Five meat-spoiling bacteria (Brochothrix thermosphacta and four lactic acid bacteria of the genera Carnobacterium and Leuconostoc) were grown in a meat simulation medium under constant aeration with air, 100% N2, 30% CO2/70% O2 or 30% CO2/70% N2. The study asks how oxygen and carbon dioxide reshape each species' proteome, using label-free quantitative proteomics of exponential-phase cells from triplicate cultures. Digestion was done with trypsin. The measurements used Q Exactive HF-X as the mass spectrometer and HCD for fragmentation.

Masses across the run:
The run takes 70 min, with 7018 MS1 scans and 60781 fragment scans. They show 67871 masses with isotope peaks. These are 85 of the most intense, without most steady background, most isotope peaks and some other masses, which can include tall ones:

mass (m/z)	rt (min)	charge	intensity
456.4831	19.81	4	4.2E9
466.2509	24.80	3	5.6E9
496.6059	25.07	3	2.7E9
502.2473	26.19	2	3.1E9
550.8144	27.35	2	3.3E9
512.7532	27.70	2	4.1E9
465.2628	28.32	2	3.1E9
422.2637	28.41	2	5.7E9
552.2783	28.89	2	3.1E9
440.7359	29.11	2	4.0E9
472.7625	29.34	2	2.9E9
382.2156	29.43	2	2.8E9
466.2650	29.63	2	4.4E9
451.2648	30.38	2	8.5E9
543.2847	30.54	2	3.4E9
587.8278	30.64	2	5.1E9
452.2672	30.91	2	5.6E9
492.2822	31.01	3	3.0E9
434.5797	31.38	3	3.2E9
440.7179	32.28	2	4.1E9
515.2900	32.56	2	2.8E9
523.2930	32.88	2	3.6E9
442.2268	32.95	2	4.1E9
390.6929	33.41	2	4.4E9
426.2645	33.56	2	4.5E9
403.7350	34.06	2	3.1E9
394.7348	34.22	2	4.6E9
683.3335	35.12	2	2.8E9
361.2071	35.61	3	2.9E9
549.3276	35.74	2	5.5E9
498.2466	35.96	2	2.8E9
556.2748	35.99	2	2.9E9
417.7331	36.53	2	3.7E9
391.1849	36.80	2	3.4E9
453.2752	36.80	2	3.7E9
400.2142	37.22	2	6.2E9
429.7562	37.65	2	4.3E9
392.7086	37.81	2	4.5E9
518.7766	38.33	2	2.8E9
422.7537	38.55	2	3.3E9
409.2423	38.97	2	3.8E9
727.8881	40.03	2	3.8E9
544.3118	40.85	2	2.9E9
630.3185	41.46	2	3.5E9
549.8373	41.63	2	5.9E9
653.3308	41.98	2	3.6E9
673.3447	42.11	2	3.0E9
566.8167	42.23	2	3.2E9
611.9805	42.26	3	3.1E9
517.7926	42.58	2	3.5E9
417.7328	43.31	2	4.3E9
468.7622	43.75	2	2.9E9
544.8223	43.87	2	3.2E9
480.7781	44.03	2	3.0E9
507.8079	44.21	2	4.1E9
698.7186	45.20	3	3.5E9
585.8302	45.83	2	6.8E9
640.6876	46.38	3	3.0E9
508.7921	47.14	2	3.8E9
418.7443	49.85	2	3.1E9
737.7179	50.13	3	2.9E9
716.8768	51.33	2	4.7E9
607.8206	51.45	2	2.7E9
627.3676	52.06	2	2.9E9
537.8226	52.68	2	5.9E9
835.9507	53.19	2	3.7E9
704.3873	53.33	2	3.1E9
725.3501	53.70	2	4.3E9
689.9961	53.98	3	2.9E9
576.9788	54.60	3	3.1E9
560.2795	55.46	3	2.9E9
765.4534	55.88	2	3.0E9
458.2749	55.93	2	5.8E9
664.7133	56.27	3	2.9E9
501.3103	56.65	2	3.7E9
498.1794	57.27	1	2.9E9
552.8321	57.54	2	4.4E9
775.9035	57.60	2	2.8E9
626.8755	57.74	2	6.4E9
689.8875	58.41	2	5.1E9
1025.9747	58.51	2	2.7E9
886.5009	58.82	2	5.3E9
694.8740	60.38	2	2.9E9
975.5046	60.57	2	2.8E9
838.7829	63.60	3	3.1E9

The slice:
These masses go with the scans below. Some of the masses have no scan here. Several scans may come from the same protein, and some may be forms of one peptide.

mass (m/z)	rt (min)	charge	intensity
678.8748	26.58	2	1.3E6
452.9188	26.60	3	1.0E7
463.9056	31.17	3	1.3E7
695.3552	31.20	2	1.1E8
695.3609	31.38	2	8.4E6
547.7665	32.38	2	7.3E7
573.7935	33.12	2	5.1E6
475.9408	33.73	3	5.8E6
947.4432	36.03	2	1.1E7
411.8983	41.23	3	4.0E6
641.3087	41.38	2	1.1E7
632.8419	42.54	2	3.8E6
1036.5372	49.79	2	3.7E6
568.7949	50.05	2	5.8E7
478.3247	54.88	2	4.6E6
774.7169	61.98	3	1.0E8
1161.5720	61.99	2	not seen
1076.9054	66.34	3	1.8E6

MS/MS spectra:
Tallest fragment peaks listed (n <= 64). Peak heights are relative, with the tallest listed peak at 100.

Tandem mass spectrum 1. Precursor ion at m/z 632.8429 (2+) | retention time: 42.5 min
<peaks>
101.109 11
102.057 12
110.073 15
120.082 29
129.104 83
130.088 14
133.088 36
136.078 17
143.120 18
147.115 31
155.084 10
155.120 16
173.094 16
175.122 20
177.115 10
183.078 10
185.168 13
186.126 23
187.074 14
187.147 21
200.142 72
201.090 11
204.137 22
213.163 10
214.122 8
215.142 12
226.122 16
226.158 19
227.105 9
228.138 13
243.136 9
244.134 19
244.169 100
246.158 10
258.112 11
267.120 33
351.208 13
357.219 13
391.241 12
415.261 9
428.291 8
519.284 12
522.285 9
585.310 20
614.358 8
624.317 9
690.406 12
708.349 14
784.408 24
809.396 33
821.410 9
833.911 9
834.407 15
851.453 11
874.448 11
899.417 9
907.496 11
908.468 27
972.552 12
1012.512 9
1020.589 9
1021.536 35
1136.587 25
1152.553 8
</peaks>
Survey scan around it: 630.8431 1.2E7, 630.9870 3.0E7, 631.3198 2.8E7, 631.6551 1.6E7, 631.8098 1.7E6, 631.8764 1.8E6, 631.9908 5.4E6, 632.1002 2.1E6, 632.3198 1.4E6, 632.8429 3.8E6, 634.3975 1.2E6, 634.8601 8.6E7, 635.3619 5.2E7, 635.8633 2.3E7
Candidates, best first: {"KDIVTGEMFPK": "99%"}
Fragment matches: y2 at 244.169 | y1-H2O at 129.104 | y7 at 809.396 | y1 at 147.115 | immonium F at 120.082 | y8 at 908.468 | y10 at 1136.587 | y2-H2O at 226.158 | b2 at 244.134 | b2-H2O at 226.122 | y1-NH3 at 130.088 | y6 at 708.349 | b3 at 357.219 | immonium E at 102.057 | y3 at 391.241 | a1 at 101.109 | b8 at 874.448 | b2-NH3 at 227.105 | y4 at 522.285 | b6 at 614.358

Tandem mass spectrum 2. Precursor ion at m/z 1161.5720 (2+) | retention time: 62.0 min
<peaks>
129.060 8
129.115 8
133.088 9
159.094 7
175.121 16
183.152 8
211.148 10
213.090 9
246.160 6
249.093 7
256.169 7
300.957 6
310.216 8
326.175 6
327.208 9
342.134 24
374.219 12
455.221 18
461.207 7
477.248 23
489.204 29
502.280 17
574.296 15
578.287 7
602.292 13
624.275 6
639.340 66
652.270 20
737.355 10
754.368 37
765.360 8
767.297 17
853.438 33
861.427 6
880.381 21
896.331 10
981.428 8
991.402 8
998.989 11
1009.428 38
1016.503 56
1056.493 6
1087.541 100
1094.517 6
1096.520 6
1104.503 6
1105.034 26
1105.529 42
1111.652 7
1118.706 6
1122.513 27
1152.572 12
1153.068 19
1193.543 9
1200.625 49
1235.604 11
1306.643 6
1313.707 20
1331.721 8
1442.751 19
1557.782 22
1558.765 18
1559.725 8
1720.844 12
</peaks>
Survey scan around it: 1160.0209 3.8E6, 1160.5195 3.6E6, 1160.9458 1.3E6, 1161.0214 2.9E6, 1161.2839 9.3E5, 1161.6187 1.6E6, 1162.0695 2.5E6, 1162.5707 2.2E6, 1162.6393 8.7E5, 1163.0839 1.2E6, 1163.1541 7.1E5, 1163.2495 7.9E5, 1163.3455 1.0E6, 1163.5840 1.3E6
Candidates, best first: {"IPDEFYDELIAYVDHQQAR": "99%"}
Fragment matches: y9 at 1087.541 | y5 at 639.340 | y8 at 1016.503 | y10 at 1200.625 | y18^2 M+1 at 1105.529 | b8 at 1009.428 | y6 at 754.368 | y7 at 853.438 | PDEF internal at 489.204 | b9 at 1122.513 | y18^2 at 1105.034 | PDE internal at 342.134 | y13 at 1557.782 | b7 at 880.381 | PDEFY internal at 652.270 | y11 at 1313.707 | precursor-NH3^2 at 1153.068 | y12 at 1442.751 | b4 at 455.221 | y4 at 502.280 | PDEFYD internal at 767.297 | y1 at 175.121 | a5 at 574.296 | b5 at 602.292 | y14 at 1720.844 | precursor-H2O^2 at 1152.572 | y3 at 374.219 | y16^2 at 998.989 | b10 at 1235.604 | b2 at 211.148 | a6 at 737.355 | PD internal at 213.090 | a2 at 183.152 | b6 at 765.360 | a8 at 981.428 | immonium R at 129.115 | b8-H2O at 991.402 | b3 at 326.175 | y2 at 246.160 | y18-NH3^2 at 1096.520 | y17^2 at 1056.493 | b11 at 1306.643 | a9 at 1094.517 | b9-H2O at 1104.503

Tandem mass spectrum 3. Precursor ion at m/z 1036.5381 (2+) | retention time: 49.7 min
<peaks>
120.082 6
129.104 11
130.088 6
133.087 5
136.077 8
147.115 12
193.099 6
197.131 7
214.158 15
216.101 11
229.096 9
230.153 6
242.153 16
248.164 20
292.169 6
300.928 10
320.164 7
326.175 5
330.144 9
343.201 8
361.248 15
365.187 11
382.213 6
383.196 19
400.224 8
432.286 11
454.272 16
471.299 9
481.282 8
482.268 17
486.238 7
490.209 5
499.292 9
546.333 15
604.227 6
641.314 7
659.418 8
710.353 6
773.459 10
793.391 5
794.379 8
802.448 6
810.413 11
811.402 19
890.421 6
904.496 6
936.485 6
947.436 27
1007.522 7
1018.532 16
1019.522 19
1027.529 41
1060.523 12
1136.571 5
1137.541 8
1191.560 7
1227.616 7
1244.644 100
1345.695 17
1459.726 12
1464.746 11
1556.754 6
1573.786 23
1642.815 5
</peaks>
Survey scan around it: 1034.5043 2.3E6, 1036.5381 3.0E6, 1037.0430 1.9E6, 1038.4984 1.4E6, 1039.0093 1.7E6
Candidates, best first: {"QLTGVNNTPENMNLNALTK": "99%"}
Fragment matches: y11 at 1244.644 | precursor-H2O^2 at 1027.529 | y14 at 1573.786 | y2 at 248.164 | b8-NH3 at 811.402 | b4-NH3 at 383.196 | b5-NH3 at 482.268 | y12 at 1345.695 | b2 at 242.153 | a2 at 214.158 | y5 at 546.333 | y3 at 361.248 | y1 at 147.115 | y13 at 1459.726 | y1-H2O at 129.104 | b8-H2O at 810.413 | NT internal at 216.101 | y4 at 432.286 | y7 at 773.459 | b5 at 499.292 | NN internal at 229.096 | NNT internal at 330.144 | a5 at 471.299 | b4 at 400.224 | y6 at 659.418 | b5-H2O at 481.282 | b3 at 343.201 | y11-NH3 at 1227.616 | b4-H2O at 382.213 | y8 at 904.496 | b7-NH3 at 710.353 | y2-H2O at 230.153 | y14-NH3 at 1556.754 | y1-NH3 at 130.088 | b3-NH3 at 326.175

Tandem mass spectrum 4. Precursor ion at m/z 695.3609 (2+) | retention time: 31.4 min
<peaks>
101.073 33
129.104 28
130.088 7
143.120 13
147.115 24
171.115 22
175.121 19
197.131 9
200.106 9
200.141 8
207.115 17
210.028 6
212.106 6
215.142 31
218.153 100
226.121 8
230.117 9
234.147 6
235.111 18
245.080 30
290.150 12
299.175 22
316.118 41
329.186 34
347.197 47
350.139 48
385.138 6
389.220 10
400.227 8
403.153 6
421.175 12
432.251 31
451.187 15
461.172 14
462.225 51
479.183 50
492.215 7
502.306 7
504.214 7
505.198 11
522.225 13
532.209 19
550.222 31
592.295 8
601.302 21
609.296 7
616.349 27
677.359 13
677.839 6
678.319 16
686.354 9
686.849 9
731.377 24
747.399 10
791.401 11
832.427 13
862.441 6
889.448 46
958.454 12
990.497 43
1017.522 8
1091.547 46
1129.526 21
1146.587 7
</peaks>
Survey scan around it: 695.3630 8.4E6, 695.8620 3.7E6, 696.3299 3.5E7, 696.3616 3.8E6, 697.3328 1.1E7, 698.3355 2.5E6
Candidates, best first: {"DKEGNVSLDPTSK": "90%"}
Fragment matches: y4 at 432.251 | y1-H2O at 129.104 | y1 at 147.115 | b9 at 958.454 | y7 at 747.399 | precursor-NH3^2 at 686.849 | precursor-H2O^2 at 686.354 | b2-H2O at 226.121 | y10 at 1017.522 | y11 at 1146.587 | y1-NH3 at 130.088 | y2 at 234.147
Likely interfering peptide: VAQTTGTNNIVDR, charge 2, m/z 694.87; its peaks: b2 at 171.115 | y1 at 175.121 | y2 at 290.150 | b3 at 299.175 | y3 at 389.220 | y4 at 502.306 | y5 at 616.349

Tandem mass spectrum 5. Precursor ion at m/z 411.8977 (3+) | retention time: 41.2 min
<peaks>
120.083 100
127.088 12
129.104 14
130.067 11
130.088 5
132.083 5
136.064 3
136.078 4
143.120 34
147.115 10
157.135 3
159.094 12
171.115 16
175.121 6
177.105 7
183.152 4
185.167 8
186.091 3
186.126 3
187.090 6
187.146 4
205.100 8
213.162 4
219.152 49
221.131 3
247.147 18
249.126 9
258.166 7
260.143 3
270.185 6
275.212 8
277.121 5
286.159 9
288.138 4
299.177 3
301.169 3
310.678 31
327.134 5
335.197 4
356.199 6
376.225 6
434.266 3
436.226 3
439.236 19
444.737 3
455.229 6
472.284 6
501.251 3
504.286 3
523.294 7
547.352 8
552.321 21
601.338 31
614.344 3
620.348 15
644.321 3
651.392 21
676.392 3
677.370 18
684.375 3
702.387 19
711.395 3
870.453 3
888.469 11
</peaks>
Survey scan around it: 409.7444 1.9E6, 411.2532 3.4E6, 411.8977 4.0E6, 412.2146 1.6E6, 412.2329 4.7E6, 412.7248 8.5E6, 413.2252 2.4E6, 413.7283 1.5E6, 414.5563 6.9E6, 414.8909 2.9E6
Candidates, best first: {"VFVWTPNDKK": "99%"}
Fragment matches: immonium F at 120.083 | a2 at 219.152 | y5 at 601.338 | y6 at 702.387 | b2 at 247.147 | y1-H2O at 129.104 | immonium W at 159.094 | y7 at 888.469 | y1 at 147.115 | VW internal at 286.159 | y2 at 275.212 | VW-CO internal at 258.166 | PNDK internal at 455.229 | PND internal at 327.134 | y1-NH3 at 130.088 | WT internal at 288.138 | y6-H2O at 684.375 | y7^2 at 444.737 | WT-CO internal at 260.143 | y7-NH3^2 at 436.226 | y4 at 504.286 | y5^2 at 301.169 | y7-H2O at 870.453

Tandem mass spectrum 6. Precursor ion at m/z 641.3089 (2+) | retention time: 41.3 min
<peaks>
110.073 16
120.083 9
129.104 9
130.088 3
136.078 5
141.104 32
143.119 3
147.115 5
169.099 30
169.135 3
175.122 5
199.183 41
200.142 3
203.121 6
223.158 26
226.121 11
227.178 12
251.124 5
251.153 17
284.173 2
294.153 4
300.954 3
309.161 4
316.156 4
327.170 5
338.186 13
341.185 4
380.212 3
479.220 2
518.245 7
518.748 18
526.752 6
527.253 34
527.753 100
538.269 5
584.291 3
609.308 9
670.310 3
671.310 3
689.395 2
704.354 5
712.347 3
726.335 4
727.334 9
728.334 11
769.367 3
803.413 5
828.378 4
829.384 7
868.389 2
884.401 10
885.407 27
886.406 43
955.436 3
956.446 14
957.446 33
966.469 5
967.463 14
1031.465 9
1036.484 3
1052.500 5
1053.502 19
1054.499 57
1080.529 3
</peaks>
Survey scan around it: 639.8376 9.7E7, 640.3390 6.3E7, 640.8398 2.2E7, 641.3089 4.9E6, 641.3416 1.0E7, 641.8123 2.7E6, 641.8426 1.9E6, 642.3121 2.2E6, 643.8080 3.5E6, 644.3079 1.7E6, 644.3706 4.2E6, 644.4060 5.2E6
Candidates, best first: {"HIFDQAFEM[Oxidation]K": "90%"}
Fragment matches: a2 at 223.158 | b2 at 251.153 | immonium H at 110.073 | y8-CH4SO at 967.463 | y7 at 884.401 | y8 at 1031.465 | immonium F at 120.083 | precursor-CH4SO^2 at 609.308 | y1-H2O at 129.104 | y1 at 147.115 | y2 at 294.153 | b6 at 712.347 | y1-NH3 at 130.088 | y6 at 769.367 | b3-H2O at 380.212
Likely interfering peptide: IIPAGTGMAEYR, charge 2, m/z 639.84; its peaks: y1 at 175.122 | b2 at 227.178 | y2 at 338.186 | y4 at 538.269 | y6 at 726.335 | y9 at 955.436 | y10 at 1052.500

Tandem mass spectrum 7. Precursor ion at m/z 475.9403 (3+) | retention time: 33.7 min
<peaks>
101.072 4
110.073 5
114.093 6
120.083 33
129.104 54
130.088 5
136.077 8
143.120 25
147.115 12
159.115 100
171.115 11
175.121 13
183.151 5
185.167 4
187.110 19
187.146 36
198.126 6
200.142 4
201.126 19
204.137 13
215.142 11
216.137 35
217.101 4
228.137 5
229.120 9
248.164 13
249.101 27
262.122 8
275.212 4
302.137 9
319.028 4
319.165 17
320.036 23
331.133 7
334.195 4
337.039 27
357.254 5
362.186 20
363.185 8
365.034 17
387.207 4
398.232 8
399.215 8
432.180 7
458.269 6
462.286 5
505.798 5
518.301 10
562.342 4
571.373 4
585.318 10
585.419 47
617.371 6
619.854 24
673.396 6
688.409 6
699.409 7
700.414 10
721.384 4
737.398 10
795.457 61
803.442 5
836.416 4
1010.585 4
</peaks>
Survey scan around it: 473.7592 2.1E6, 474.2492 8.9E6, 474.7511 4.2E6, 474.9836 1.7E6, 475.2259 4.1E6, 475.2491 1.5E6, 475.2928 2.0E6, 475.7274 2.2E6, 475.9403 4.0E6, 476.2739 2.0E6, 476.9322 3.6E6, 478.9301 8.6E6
Candidates, best first: {"SVDISKPISVSHR at M+1": "99%"}
Fragment matches: a2 at 159.115 | y7 at 795.457 | y11^2 at 619.854 | b2 at 187.110 | y1 at 175.121 | y5 at 585.318 | b3 at 302.137 | y3 at 399.215 | y7^2 at 398.232 | y9^2 at 505.798 | immonium H at 110.073 | y9 at 1010.585 | y10^2 at 562.342

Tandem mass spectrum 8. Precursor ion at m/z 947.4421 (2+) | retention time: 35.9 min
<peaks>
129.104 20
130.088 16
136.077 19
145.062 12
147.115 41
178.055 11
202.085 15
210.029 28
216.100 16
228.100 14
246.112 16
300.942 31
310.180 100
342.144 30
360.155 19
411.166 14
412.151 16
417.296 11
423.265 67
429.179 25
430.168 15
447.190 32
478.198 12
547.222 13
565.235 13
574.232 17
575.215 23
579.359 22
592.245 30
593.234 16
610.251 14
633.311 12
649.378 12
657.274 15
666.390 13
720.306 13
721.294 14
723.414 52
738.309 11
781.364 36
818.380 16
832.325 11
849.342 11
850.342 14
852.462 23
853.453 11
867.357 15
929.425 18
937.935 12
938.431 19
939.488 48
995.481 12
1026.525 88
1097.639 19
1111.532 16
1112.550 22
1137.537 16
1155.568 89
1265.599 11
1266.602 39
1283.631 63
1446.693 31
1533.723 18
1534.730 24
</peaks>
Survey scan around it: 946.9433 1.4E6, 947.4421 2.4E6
Candidates, best first: not identified

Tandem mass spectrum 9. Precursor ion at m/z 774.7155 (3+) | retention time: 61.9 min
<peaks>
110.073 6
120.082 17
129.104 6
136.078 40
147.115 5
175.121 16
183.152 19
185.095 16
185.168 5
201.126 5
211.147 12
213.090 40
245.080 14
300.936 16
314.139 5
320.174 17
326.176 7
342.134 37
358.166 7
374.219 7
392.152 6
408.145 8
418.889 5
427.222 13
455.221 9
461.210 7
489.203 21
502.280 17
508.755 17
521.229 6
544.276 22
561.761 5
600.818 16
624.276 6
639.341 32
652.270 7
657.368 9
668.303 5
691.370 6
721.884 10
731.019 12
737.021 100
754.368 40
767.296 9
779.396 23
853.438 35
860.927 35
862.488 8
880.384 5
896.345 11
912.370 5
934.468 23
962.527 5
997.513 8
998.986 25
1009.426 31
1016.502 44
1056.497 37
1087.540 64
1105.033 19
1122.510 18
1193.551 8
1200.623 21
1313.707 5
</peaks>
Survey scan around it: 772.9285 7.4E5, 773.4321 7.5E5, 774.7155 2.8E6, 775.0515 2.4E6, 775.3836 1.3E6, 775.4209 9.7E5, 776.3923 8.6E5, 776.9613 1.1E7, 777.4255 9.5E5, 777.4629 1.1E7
Same neutral mass as scan 2, in a different charge state and at about the same time. The peaks in common include scan 2's y7, y8, y9, y10, y11, y16^2, y17^2 and y18^2.
Candidates, best first: {"IPDEFYDELIAYVDHQQAR": "99%"}
Fragment matches: y18^3 at 737.021 | y9 at 1087.540 | y8 at 1016.502 | immonium Y at 136.078 | y6 at 754.368 | PD internal at 213.090 | y17^2 at 1056.497 | PDE internal at 342.134 | y7 at 853.438 | y14^2 at 860.927 | y5 at 639.341 | b8 at 1009.426 | y16^2 at 998.986 | y15^2 at 934.468 | y13^2 at 779.396 | y9^2 at 544.276 | PDEF internal at 489.203 | y10 at 1200.623 | a2 at 183.152 | y18^2 at 1105.033 | b9 at 1122.510 | y5^2 at 320.174 | immonium F at 120.082 | y4 at 502.280 | y8^2 at 508.755 | y10^2 at 600.818 | y1 at 175.121 | PD-CO internal at 185.095 | DE internal at 245.080 | y7^2 at 427.222 | b2 at 211.147 | y12^2 at 721.884 | PDEFYD internal at 767.296 | b4 at 455.221 | y11^2 at 657.368 | YDE internal at 408.145 | DEL internal at 358.166 | y3 at 374.219 | PDEFY internal at 652.270 | b3 at 326.176 | DEF internal at 392.152 | YDEL internal at 521.229 | immonium H at 110.073 | y11 at 1313.707 | b7 at 880.384

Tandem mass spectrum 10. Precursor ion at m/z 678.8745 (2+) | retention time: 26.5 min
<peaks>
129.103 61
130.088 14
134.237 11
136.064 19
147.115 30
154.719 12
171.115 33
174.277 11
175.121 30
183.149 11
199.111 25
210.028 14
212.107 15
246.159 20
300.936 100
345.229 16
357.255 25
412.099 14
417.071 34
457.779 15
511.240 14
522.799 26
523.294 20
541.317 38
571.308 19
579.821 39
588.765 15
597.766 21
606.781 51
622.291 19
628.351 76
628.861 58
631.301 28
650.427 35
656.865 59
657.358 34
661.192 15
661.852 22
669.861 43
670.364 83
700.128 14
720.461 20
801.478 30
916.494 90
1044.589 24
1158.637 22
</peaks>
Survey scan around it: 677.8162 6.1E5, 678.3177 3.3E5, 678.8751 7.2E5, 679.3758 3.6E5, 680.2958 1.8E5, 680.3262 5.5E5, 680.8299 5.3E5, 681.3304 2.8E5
Candidates, best first: {"TPNKDNTQLVAR": "99%"}
Fragment matches: y8 at 916.494 | precursor-NH3^2 at 670.364 | y11^2 at 628.351 | precursor-H2O^2 at 669.861 | y10^2 at 579.821 | a2 at 171.115 | y1 at 175.121 | y9^2 at 522.799 | b2 at 199.111 | y9 at 1044.589 | y10 at 1158.637 | y2 at 246.159 | y10-NH3^2 at 571.308 | y3 at 345.229

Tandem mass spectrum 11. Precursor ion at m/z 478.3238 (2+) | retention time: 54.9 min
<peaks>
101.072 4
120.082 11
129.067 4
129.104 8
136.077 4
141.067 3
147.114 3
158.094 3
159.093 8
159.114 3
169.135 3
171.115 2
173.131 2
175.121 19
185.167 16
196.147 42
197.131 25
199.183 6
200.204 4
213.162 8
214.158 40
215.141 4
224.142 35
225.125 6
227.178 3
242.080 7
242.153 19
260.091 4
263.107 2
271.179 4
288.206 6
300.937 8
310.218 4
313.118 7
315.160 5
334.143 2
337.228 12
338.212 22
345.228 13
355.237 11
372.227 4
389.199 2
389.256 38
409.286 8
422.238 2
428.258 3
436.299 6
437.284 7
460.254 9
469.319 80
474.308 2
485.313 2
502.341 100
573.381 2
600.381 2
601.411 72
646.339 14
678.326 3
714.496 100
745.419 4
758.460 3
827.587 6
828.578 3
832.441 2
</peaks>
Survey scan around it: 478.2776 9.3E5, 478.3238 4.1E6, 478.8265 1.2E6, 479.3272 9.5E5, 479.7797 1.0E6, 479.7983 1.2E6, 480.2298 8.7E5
Candidates, best first: {"QLLVITLR": "99%"}
Fragment matches: y4 at 502.341 | y6 at 714.496 | precursor-H2O^2 at 469.319 | y5 at 601.411 | a2 at 214.158 | y3 at 389.256 | b2-H2O at 224.142 | IT-H2O internal at 197.131 | b3-NH3 at 338.212 | b2 at 242.153 | y1 at 175.121 | LV-CO internal at 185.167 | b3-H2O at 337.228 | b3 at 355.237 | LV internal at 213.162 | b4-NH3 at 437.284 | b4-H2O at 436.299 | b2-NH3 at 225.125 | y7 at 827.587 | y2 at 288.206 | LL-CO internal at 199.183 | IT internal at 215.141 | y2-NH3 at 271.179 | y3-NH3 at 372.227 | a1 at 101.072 | LL internal at 227.178 | y1-NH3 at 158.094 | y4-NH3 at 485.313

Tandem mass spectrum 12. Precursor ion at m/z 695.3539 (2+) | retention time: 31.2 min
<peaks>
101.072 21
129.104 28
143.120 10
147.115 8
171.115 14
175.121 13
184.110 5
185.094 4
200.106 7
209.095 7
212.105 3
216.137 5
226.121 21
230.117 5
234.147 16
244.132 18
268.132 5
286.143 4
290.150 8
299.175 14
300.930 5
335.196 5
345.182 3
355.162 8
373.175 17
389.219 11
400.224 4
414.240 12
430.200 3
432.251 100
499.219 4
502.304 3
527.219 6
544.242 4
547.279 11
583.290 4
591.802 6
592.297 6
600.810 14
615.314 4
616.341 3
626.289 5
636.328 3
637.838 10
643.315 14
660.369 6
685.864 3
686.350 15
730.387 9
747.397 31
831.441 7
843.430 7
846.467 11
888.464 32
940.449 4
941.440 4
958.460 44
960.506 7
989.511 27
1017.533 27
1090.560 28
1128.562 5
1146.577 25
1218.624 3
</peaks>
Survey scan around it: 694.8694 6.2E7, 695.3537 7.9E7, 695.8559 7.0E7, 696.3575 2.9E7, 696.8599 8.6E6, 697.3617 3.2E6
Same precursor as scan 4 and at about the same time. Shared peaks include scan 4's b9, y1, y2, y4, y7, y10 and y11.
Candidates, best first: {"DKEGNVSLDPTSK": "99%"}
Fragment matches: y4 at 432.251 | b9 at 958.460 | y7 at 747.397 | y1-H2O at 129.104 | y10 at 1017.533 | y11 at 1146.577 | b2-H2O at 226.121 | b2 at 244.132 | b3 at 373.175 | y2 at 234.147 | precursor-H2O^2 at 686.350 | b6 at 643.315 | y4-H2O at 414.240 | y8 at 846.467 | y5 at 547.279 | y12^2 at 637.838 | b3-H2O at 355.162 | y1 at 147.115 | b8 at 843.430 | y9 at 960.506 | b5-NH3 at 527.219 | y6 at 660.369 | PTS-H2O internal at 268.132 | a2 at 216.137 | y3 at 335.196 | b6-NH3 at 626.289 | y11-H2O at 1128.562 | a6 at 615.314 | b9-H2O at 940.449 | b5 at 544.242 | PTS internal at 286.143 | b9-NH3 at 941.440 | b4 at 430.200 | a3 at 345.182
Likely interfering peptide: VAQTTGTNNIVDR, charge 2, m/z 694.87; its peaks: b2 at 171.115 | y1 at 175.121 | y2 at 290.150 | b3 at 299.175 | y3 at 389.219 | b4 at 400.224 | y4 at 502.304 | y7 at 831.441 | y8 at 888.464 | y9 at 989.511 | y10 at 1090.560 | y11 at 1218.624

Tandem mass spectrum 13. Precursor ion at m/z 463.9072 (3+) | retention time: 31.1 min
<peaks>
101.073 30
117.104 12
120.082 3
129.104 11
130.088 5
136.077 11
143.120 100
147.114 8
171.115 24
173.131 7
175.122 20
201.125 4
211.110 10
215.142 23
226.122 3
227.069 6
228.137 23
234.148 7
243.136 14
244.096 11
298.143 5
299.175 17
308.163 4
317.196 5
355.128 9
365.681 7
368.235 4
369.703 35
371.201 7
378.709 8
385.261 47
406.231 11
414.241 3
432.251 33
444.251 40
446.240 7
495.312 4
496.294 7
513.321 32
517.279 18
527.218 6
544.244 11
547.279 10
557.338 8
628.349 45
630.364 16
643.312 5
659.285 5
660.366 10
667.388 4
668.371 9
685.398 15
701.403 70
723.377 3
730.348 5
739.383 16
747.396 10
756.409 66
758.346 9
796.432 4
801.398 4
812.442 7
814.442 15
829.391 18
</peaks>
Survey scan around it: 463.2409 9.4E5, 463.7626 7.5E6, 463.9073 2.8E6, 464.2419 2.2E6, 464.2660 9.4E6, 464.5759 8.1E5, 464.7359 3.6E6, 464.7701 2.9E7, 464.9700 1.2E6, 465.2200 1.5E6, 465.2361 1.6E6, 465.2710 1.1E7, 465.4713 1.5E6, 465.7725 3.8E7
The same neutral mass as scan 12, in a different charge state and at about the same time. Recurring here: that scan's b5, b6, y1, y2, y4, y5, y6 and y7.
Candidates, best first: {"DKEGNVSLDPTSK": "90%"}
Fragment matches: y4 at 432.251 | y1-H2O at 129.104 | b5 at 544.244 | y7 at 747.396 | y6 at 660.366 | y5 at 547.279 | y1 at 147.114 | b7^2 at 365.681 | y2 at 234.148 | b5-NH3 at 527.218 | b6 at 643.312 | y1-NH3 at 130.088 | b7 at 730.348 | y4-H2O at 414.241 | b2-H2O at 226.122
Likely interfering peptide: VQALAEAAR, charge 2, m/z 464.77; its peaks: y1 at 175.122 | b2 at 228.137 | b3 at 299.175 | y3 at 317.196 | y4 at 446.240 | y5 at 517.279 | y6 at 630.364 | y7 at 701.403

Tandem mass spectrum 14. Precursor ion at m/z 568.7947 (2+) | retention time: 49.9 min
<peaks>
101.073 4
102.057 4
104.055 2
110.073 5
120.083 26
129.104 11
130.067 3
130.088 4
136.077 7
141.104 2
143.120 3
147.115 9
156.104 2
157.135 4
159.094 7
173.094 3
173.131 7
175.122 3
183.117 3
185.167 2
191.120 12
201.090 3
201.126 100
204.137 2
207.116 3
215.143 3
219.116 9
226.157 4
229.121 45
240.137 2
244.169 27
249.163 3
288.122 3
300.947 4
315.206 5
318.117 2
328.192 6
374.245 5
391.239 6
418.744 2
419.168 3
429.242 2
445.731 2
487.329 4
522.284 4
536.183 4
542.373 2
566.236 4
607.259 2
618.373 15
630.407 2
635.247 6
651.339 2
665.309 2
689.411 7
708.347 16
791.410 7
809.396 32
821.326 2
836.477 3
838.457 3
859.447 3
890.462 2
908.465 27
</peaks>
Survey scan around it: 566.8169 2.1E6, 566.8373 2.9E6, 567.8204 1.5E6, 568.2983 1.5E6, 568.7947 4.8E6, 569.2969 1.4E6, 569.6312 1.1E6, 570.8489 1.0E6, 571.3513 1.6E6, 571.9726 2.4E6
Compared with scan 1, the neutral mass is about 128.10 Da lighter. Shared peaks include that scan's y1, y2, y3, y4, y6, y7 and y8. Moved by the same mass: scan 1's b3 to 229.121 (b2 here).
Candidates, best first: {"DIVTGEMFPK": "99%"}
Fragment matches: a2 at 201.126 | b2 at 229.121 | y7 at 809.396 | y8 at 908.465 | y2 at 244.169 | immonium F at 120.083 | y6 at 708.347 | y1-H2O at 129.104 | y1 at 147.115 | y3 at 391.239 | b3 at 328.192 | y4 at 522.284 | y1-NH3 at 130.088 | immonium E at 102.057 | y2-H2O at 226.157 | TGE internal at 288.122 | TGEM internal at 419.168 | immonium M at 104.055 | GEM internal at 318.117 | y8-H2O^2 at 445.731 | y8-H2O at 890.462 | b4 at 429.242

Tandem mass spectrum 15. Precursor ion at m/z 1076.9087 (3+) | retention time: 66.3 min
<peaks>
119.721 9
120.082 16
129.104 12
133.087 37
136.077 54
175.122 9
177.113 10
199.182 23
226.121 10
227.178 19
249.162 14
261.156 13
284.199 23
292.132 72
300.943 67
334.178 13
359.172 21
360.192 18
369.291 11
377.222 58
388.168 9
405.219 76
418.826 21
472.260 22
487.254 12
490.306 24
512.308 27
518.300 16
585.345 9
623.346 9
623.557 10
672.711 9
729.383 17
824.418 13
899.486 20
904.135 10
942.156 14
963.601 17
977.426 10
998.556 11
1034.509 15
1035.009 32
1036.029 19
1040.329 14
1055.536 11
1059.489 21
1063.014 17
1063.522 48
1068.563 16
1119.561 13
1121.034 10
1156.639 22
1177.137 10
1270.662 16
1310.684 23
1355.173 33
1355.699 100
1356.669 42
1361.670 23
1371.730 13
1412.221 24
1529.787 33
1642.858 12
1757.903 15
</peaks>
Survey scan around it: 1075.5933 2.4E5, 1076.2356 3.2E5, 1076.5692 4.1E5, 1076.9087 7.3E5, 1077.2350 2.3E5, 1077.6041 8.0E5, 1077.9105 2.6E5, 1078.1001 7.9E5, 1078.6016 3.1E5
Candidates, best first: {"AGYILPFNLIGPPISHSDFYTVEFSTVNK at M+2": "50%", "AGYILPFN[Deamidated]LIGPPISHSDFYTVEFSTVNK at M+1": "40%"}
Fragment matches (first sequence): b4 at 405.219 | b3 at 292.132 | a4 at 377.222 | immonium Y at 136.077 | y19^2 M+1 at 1063.522 | y24^2 at 1355.173 | y18^2 M+1 at 1035.009 | a5 at 490.306 | LIG internal at 284.199 | LPFN internal at 472.260 | PFN internal at 359.172 | y19^2 at 1063.014 | immonium F at 120.082 | b5 at 518.300 | y18^2 at 1034.509 | y2 at 261.156 | y20^2 at 1119.561 | y7 at 824.418 | GYI internal at 334.178 | y1-H2O at 129.104 | PFNLI internal at 585.345

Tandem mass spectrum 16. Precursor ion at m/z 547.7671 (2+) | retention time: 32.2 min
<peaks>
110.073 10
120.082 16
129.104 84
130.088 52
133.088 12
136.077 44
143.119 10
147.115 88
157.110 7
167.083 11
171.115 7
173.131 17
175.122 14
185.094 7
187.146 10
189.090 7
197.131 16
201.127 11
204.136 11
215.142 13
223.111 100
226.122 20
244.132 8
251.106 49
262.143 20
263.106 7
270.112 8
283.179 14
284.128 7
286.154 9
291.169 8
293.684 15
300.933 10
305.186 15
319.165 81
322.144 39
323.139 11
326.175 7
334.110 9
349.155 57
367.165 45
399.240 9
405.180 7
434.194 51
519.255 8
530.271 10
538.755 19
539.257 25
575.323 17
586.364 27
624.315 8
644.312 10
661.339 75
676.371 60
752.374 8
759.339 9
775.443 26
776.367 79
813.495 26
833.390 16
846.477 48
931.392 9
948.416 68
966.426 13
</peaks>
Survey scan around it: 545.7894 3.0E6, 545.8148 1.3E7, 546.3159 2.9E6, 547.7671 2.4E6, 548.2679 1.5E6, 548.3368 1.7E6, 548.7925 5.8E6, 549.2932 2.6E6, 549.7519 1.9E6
Candidates, best first: {"RELFDDGDK": "99%"}
Fragment matches: y1 at 147.115 | y1-H2O at 129.104 | y3 at 319.165 | b6 at 776.367 | b5 at 661.339 | b8 at 948.416 | y1-NH3 at 130.088 | y4 at 434.194 | precursor-NH3^2 at 539.257 | y2 at 262.143 | precursor-H2O^2 at 538.755 | immonium F at 120.082 | b7 at 833.390 | b5-NH3 at 644.312 | b6-NH3 at 759.339 | b2 at 286.154 | b3 at 399.240 | b8-NH3 at 931.392 | y2-H2O at 244.132

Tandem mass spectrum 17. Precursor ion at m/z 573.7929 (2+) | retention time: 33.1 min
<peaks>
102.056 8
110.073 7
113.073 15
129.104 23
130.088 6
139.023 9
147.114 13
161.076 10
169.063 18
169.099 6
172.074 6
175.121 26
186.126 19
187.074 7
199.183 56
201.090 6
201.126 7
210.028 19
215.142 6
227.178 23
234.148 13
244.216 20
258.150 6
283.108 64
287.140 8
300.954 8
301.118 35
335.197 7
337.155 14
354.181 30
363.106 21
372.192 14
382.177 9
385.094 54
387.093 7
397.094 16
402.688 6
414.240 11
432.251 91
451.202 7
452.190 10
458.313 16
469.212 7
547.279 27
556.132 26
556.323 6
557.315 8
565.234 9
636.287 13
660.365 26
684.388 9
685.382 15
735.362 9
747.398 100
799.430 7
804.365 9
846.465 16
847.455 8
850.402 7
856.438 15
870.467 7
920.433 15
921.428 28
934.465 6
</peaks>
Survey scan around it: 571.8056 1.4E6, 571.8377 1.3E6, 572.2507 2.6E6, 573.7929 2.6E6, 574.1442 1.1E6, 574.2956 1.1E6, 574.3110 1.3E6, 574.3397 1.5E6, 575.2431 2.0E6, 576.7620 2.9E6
Compared with scan 12, this peptide measures about 243.12 Da lighter. The peaks in common include scan 12's y1, y2, y3, y4, y5, y6, y7 and y8. Shifted by that mass: scan 12's b4 to 187.074 (b2 here), b5 to 301.118 (b3 here).
Candidates, best first: {"EGNVSLDPTSK": "99%"}
Fragment matches: y7 at 747.398 | y4 at 432.251 | b3-H2O at 283.108 | b3 at 301.118 | y5 at 547.279 | y6 at 660.365 | y1-H2O at 129.104 | b2-H2O at 169.063 | y8 at 846.465 | y1 at 147.114 | y2 at 234.148 | y4-H2O at 414.240 | b4-H2O at 382.177 | a1 at 102.056 | y3 at 335.197 | SL internal at 201.126 | b5-H2O at 469.212 | b2 at 187.074 | y1-NH3 at 130.088 | GN internal at 172.074

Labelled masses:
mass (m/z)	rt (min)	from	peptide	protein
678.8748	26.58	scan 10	TPNKDNTQLVAR	a variant or close relative of Glycerophosphodiester phosphodiesterase (A0A9Q3XT89)
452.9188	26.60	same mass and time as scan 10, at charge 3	TPNKDNTQLVAR	a variant or close relative of Glycerophosphodiester phosphodiesterase (A0A9Q3XT89)
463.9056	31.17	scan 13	DKEGNVSLDPTSK	YlxR family protein (A0AB35FWX8)
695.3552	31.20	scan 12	DKEGNVSLDPTSK	YlxR family protein (A0AB35FWX8)
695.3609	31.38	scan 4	DKEGNVSLDPTSK	YlxR family protein (A0AB35FWX8)
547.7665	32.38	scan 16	RELFDDGDK	YlxR family protein (A0AB35FWX8)
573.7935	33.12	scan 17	EGNVSLDPTSK	YlxR family protein (A0AB35FWX8)
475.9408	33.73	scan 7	SVDISKPISVSHR at M+1	Glycerophosphodiester phosphodiesterase (A0A9Q3XT89)
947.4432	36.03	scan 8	not assigned	-
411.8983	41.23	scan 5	VFVWTPNDKK	Glycerophosphodiester phosphodiesterase (A0A9Q3XT89)
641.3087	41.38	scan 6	HIFDQAFEM[Oxidation]K	YlxR family protein (A0AB35FWX8)
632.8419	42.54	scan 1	KDIVTGEMFPK	YlxR family protein (A0AB35FWX8)
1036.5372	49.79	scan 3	QLTGVNNTPENMNLNALTK	Glycerophosphodiester phosphodiesterase (A0A9Q3XT89)
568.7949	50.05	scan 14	DIVTGEMFPK	YlxR family protein (A0AB35FWX8)
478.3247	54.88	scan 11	QLLVITLR	Glycerophosphodiester phosphodiesterase (A0A9Q3XT89)
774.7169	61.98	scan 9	IPDEFYDELIAYVDHQQAR	YlxR family protein (A0AB35FWX8)
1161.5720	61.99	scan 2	IPDEFYDELIAYVDHQQAR	YlxR family protein (A0AB35FWX8)
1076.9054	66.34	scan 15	AGYILPFNLIGPPISHSDFYTVEFSTVNK at M+2 (uncertain)	Glycerophosphodiester phosphodiesterase (A0A9Q3XT89)

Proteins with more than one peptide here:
- Scans 1, 2, 4, 6, 9, 12, 13, 14, 16 and 17: 7 peptides of YlxR family protein (KII88_00890, A0AB35FWX8). These scans cover residues 11-21, 30-42 and 64-101 of its 101 residues.
- Scans 3, 5, 7, 10, 11 and 15: 6 peptides of Glycerophosphodiester phosphodiesterase (KIJ12_05930, A0A9Q3XT89) or of its close relatives.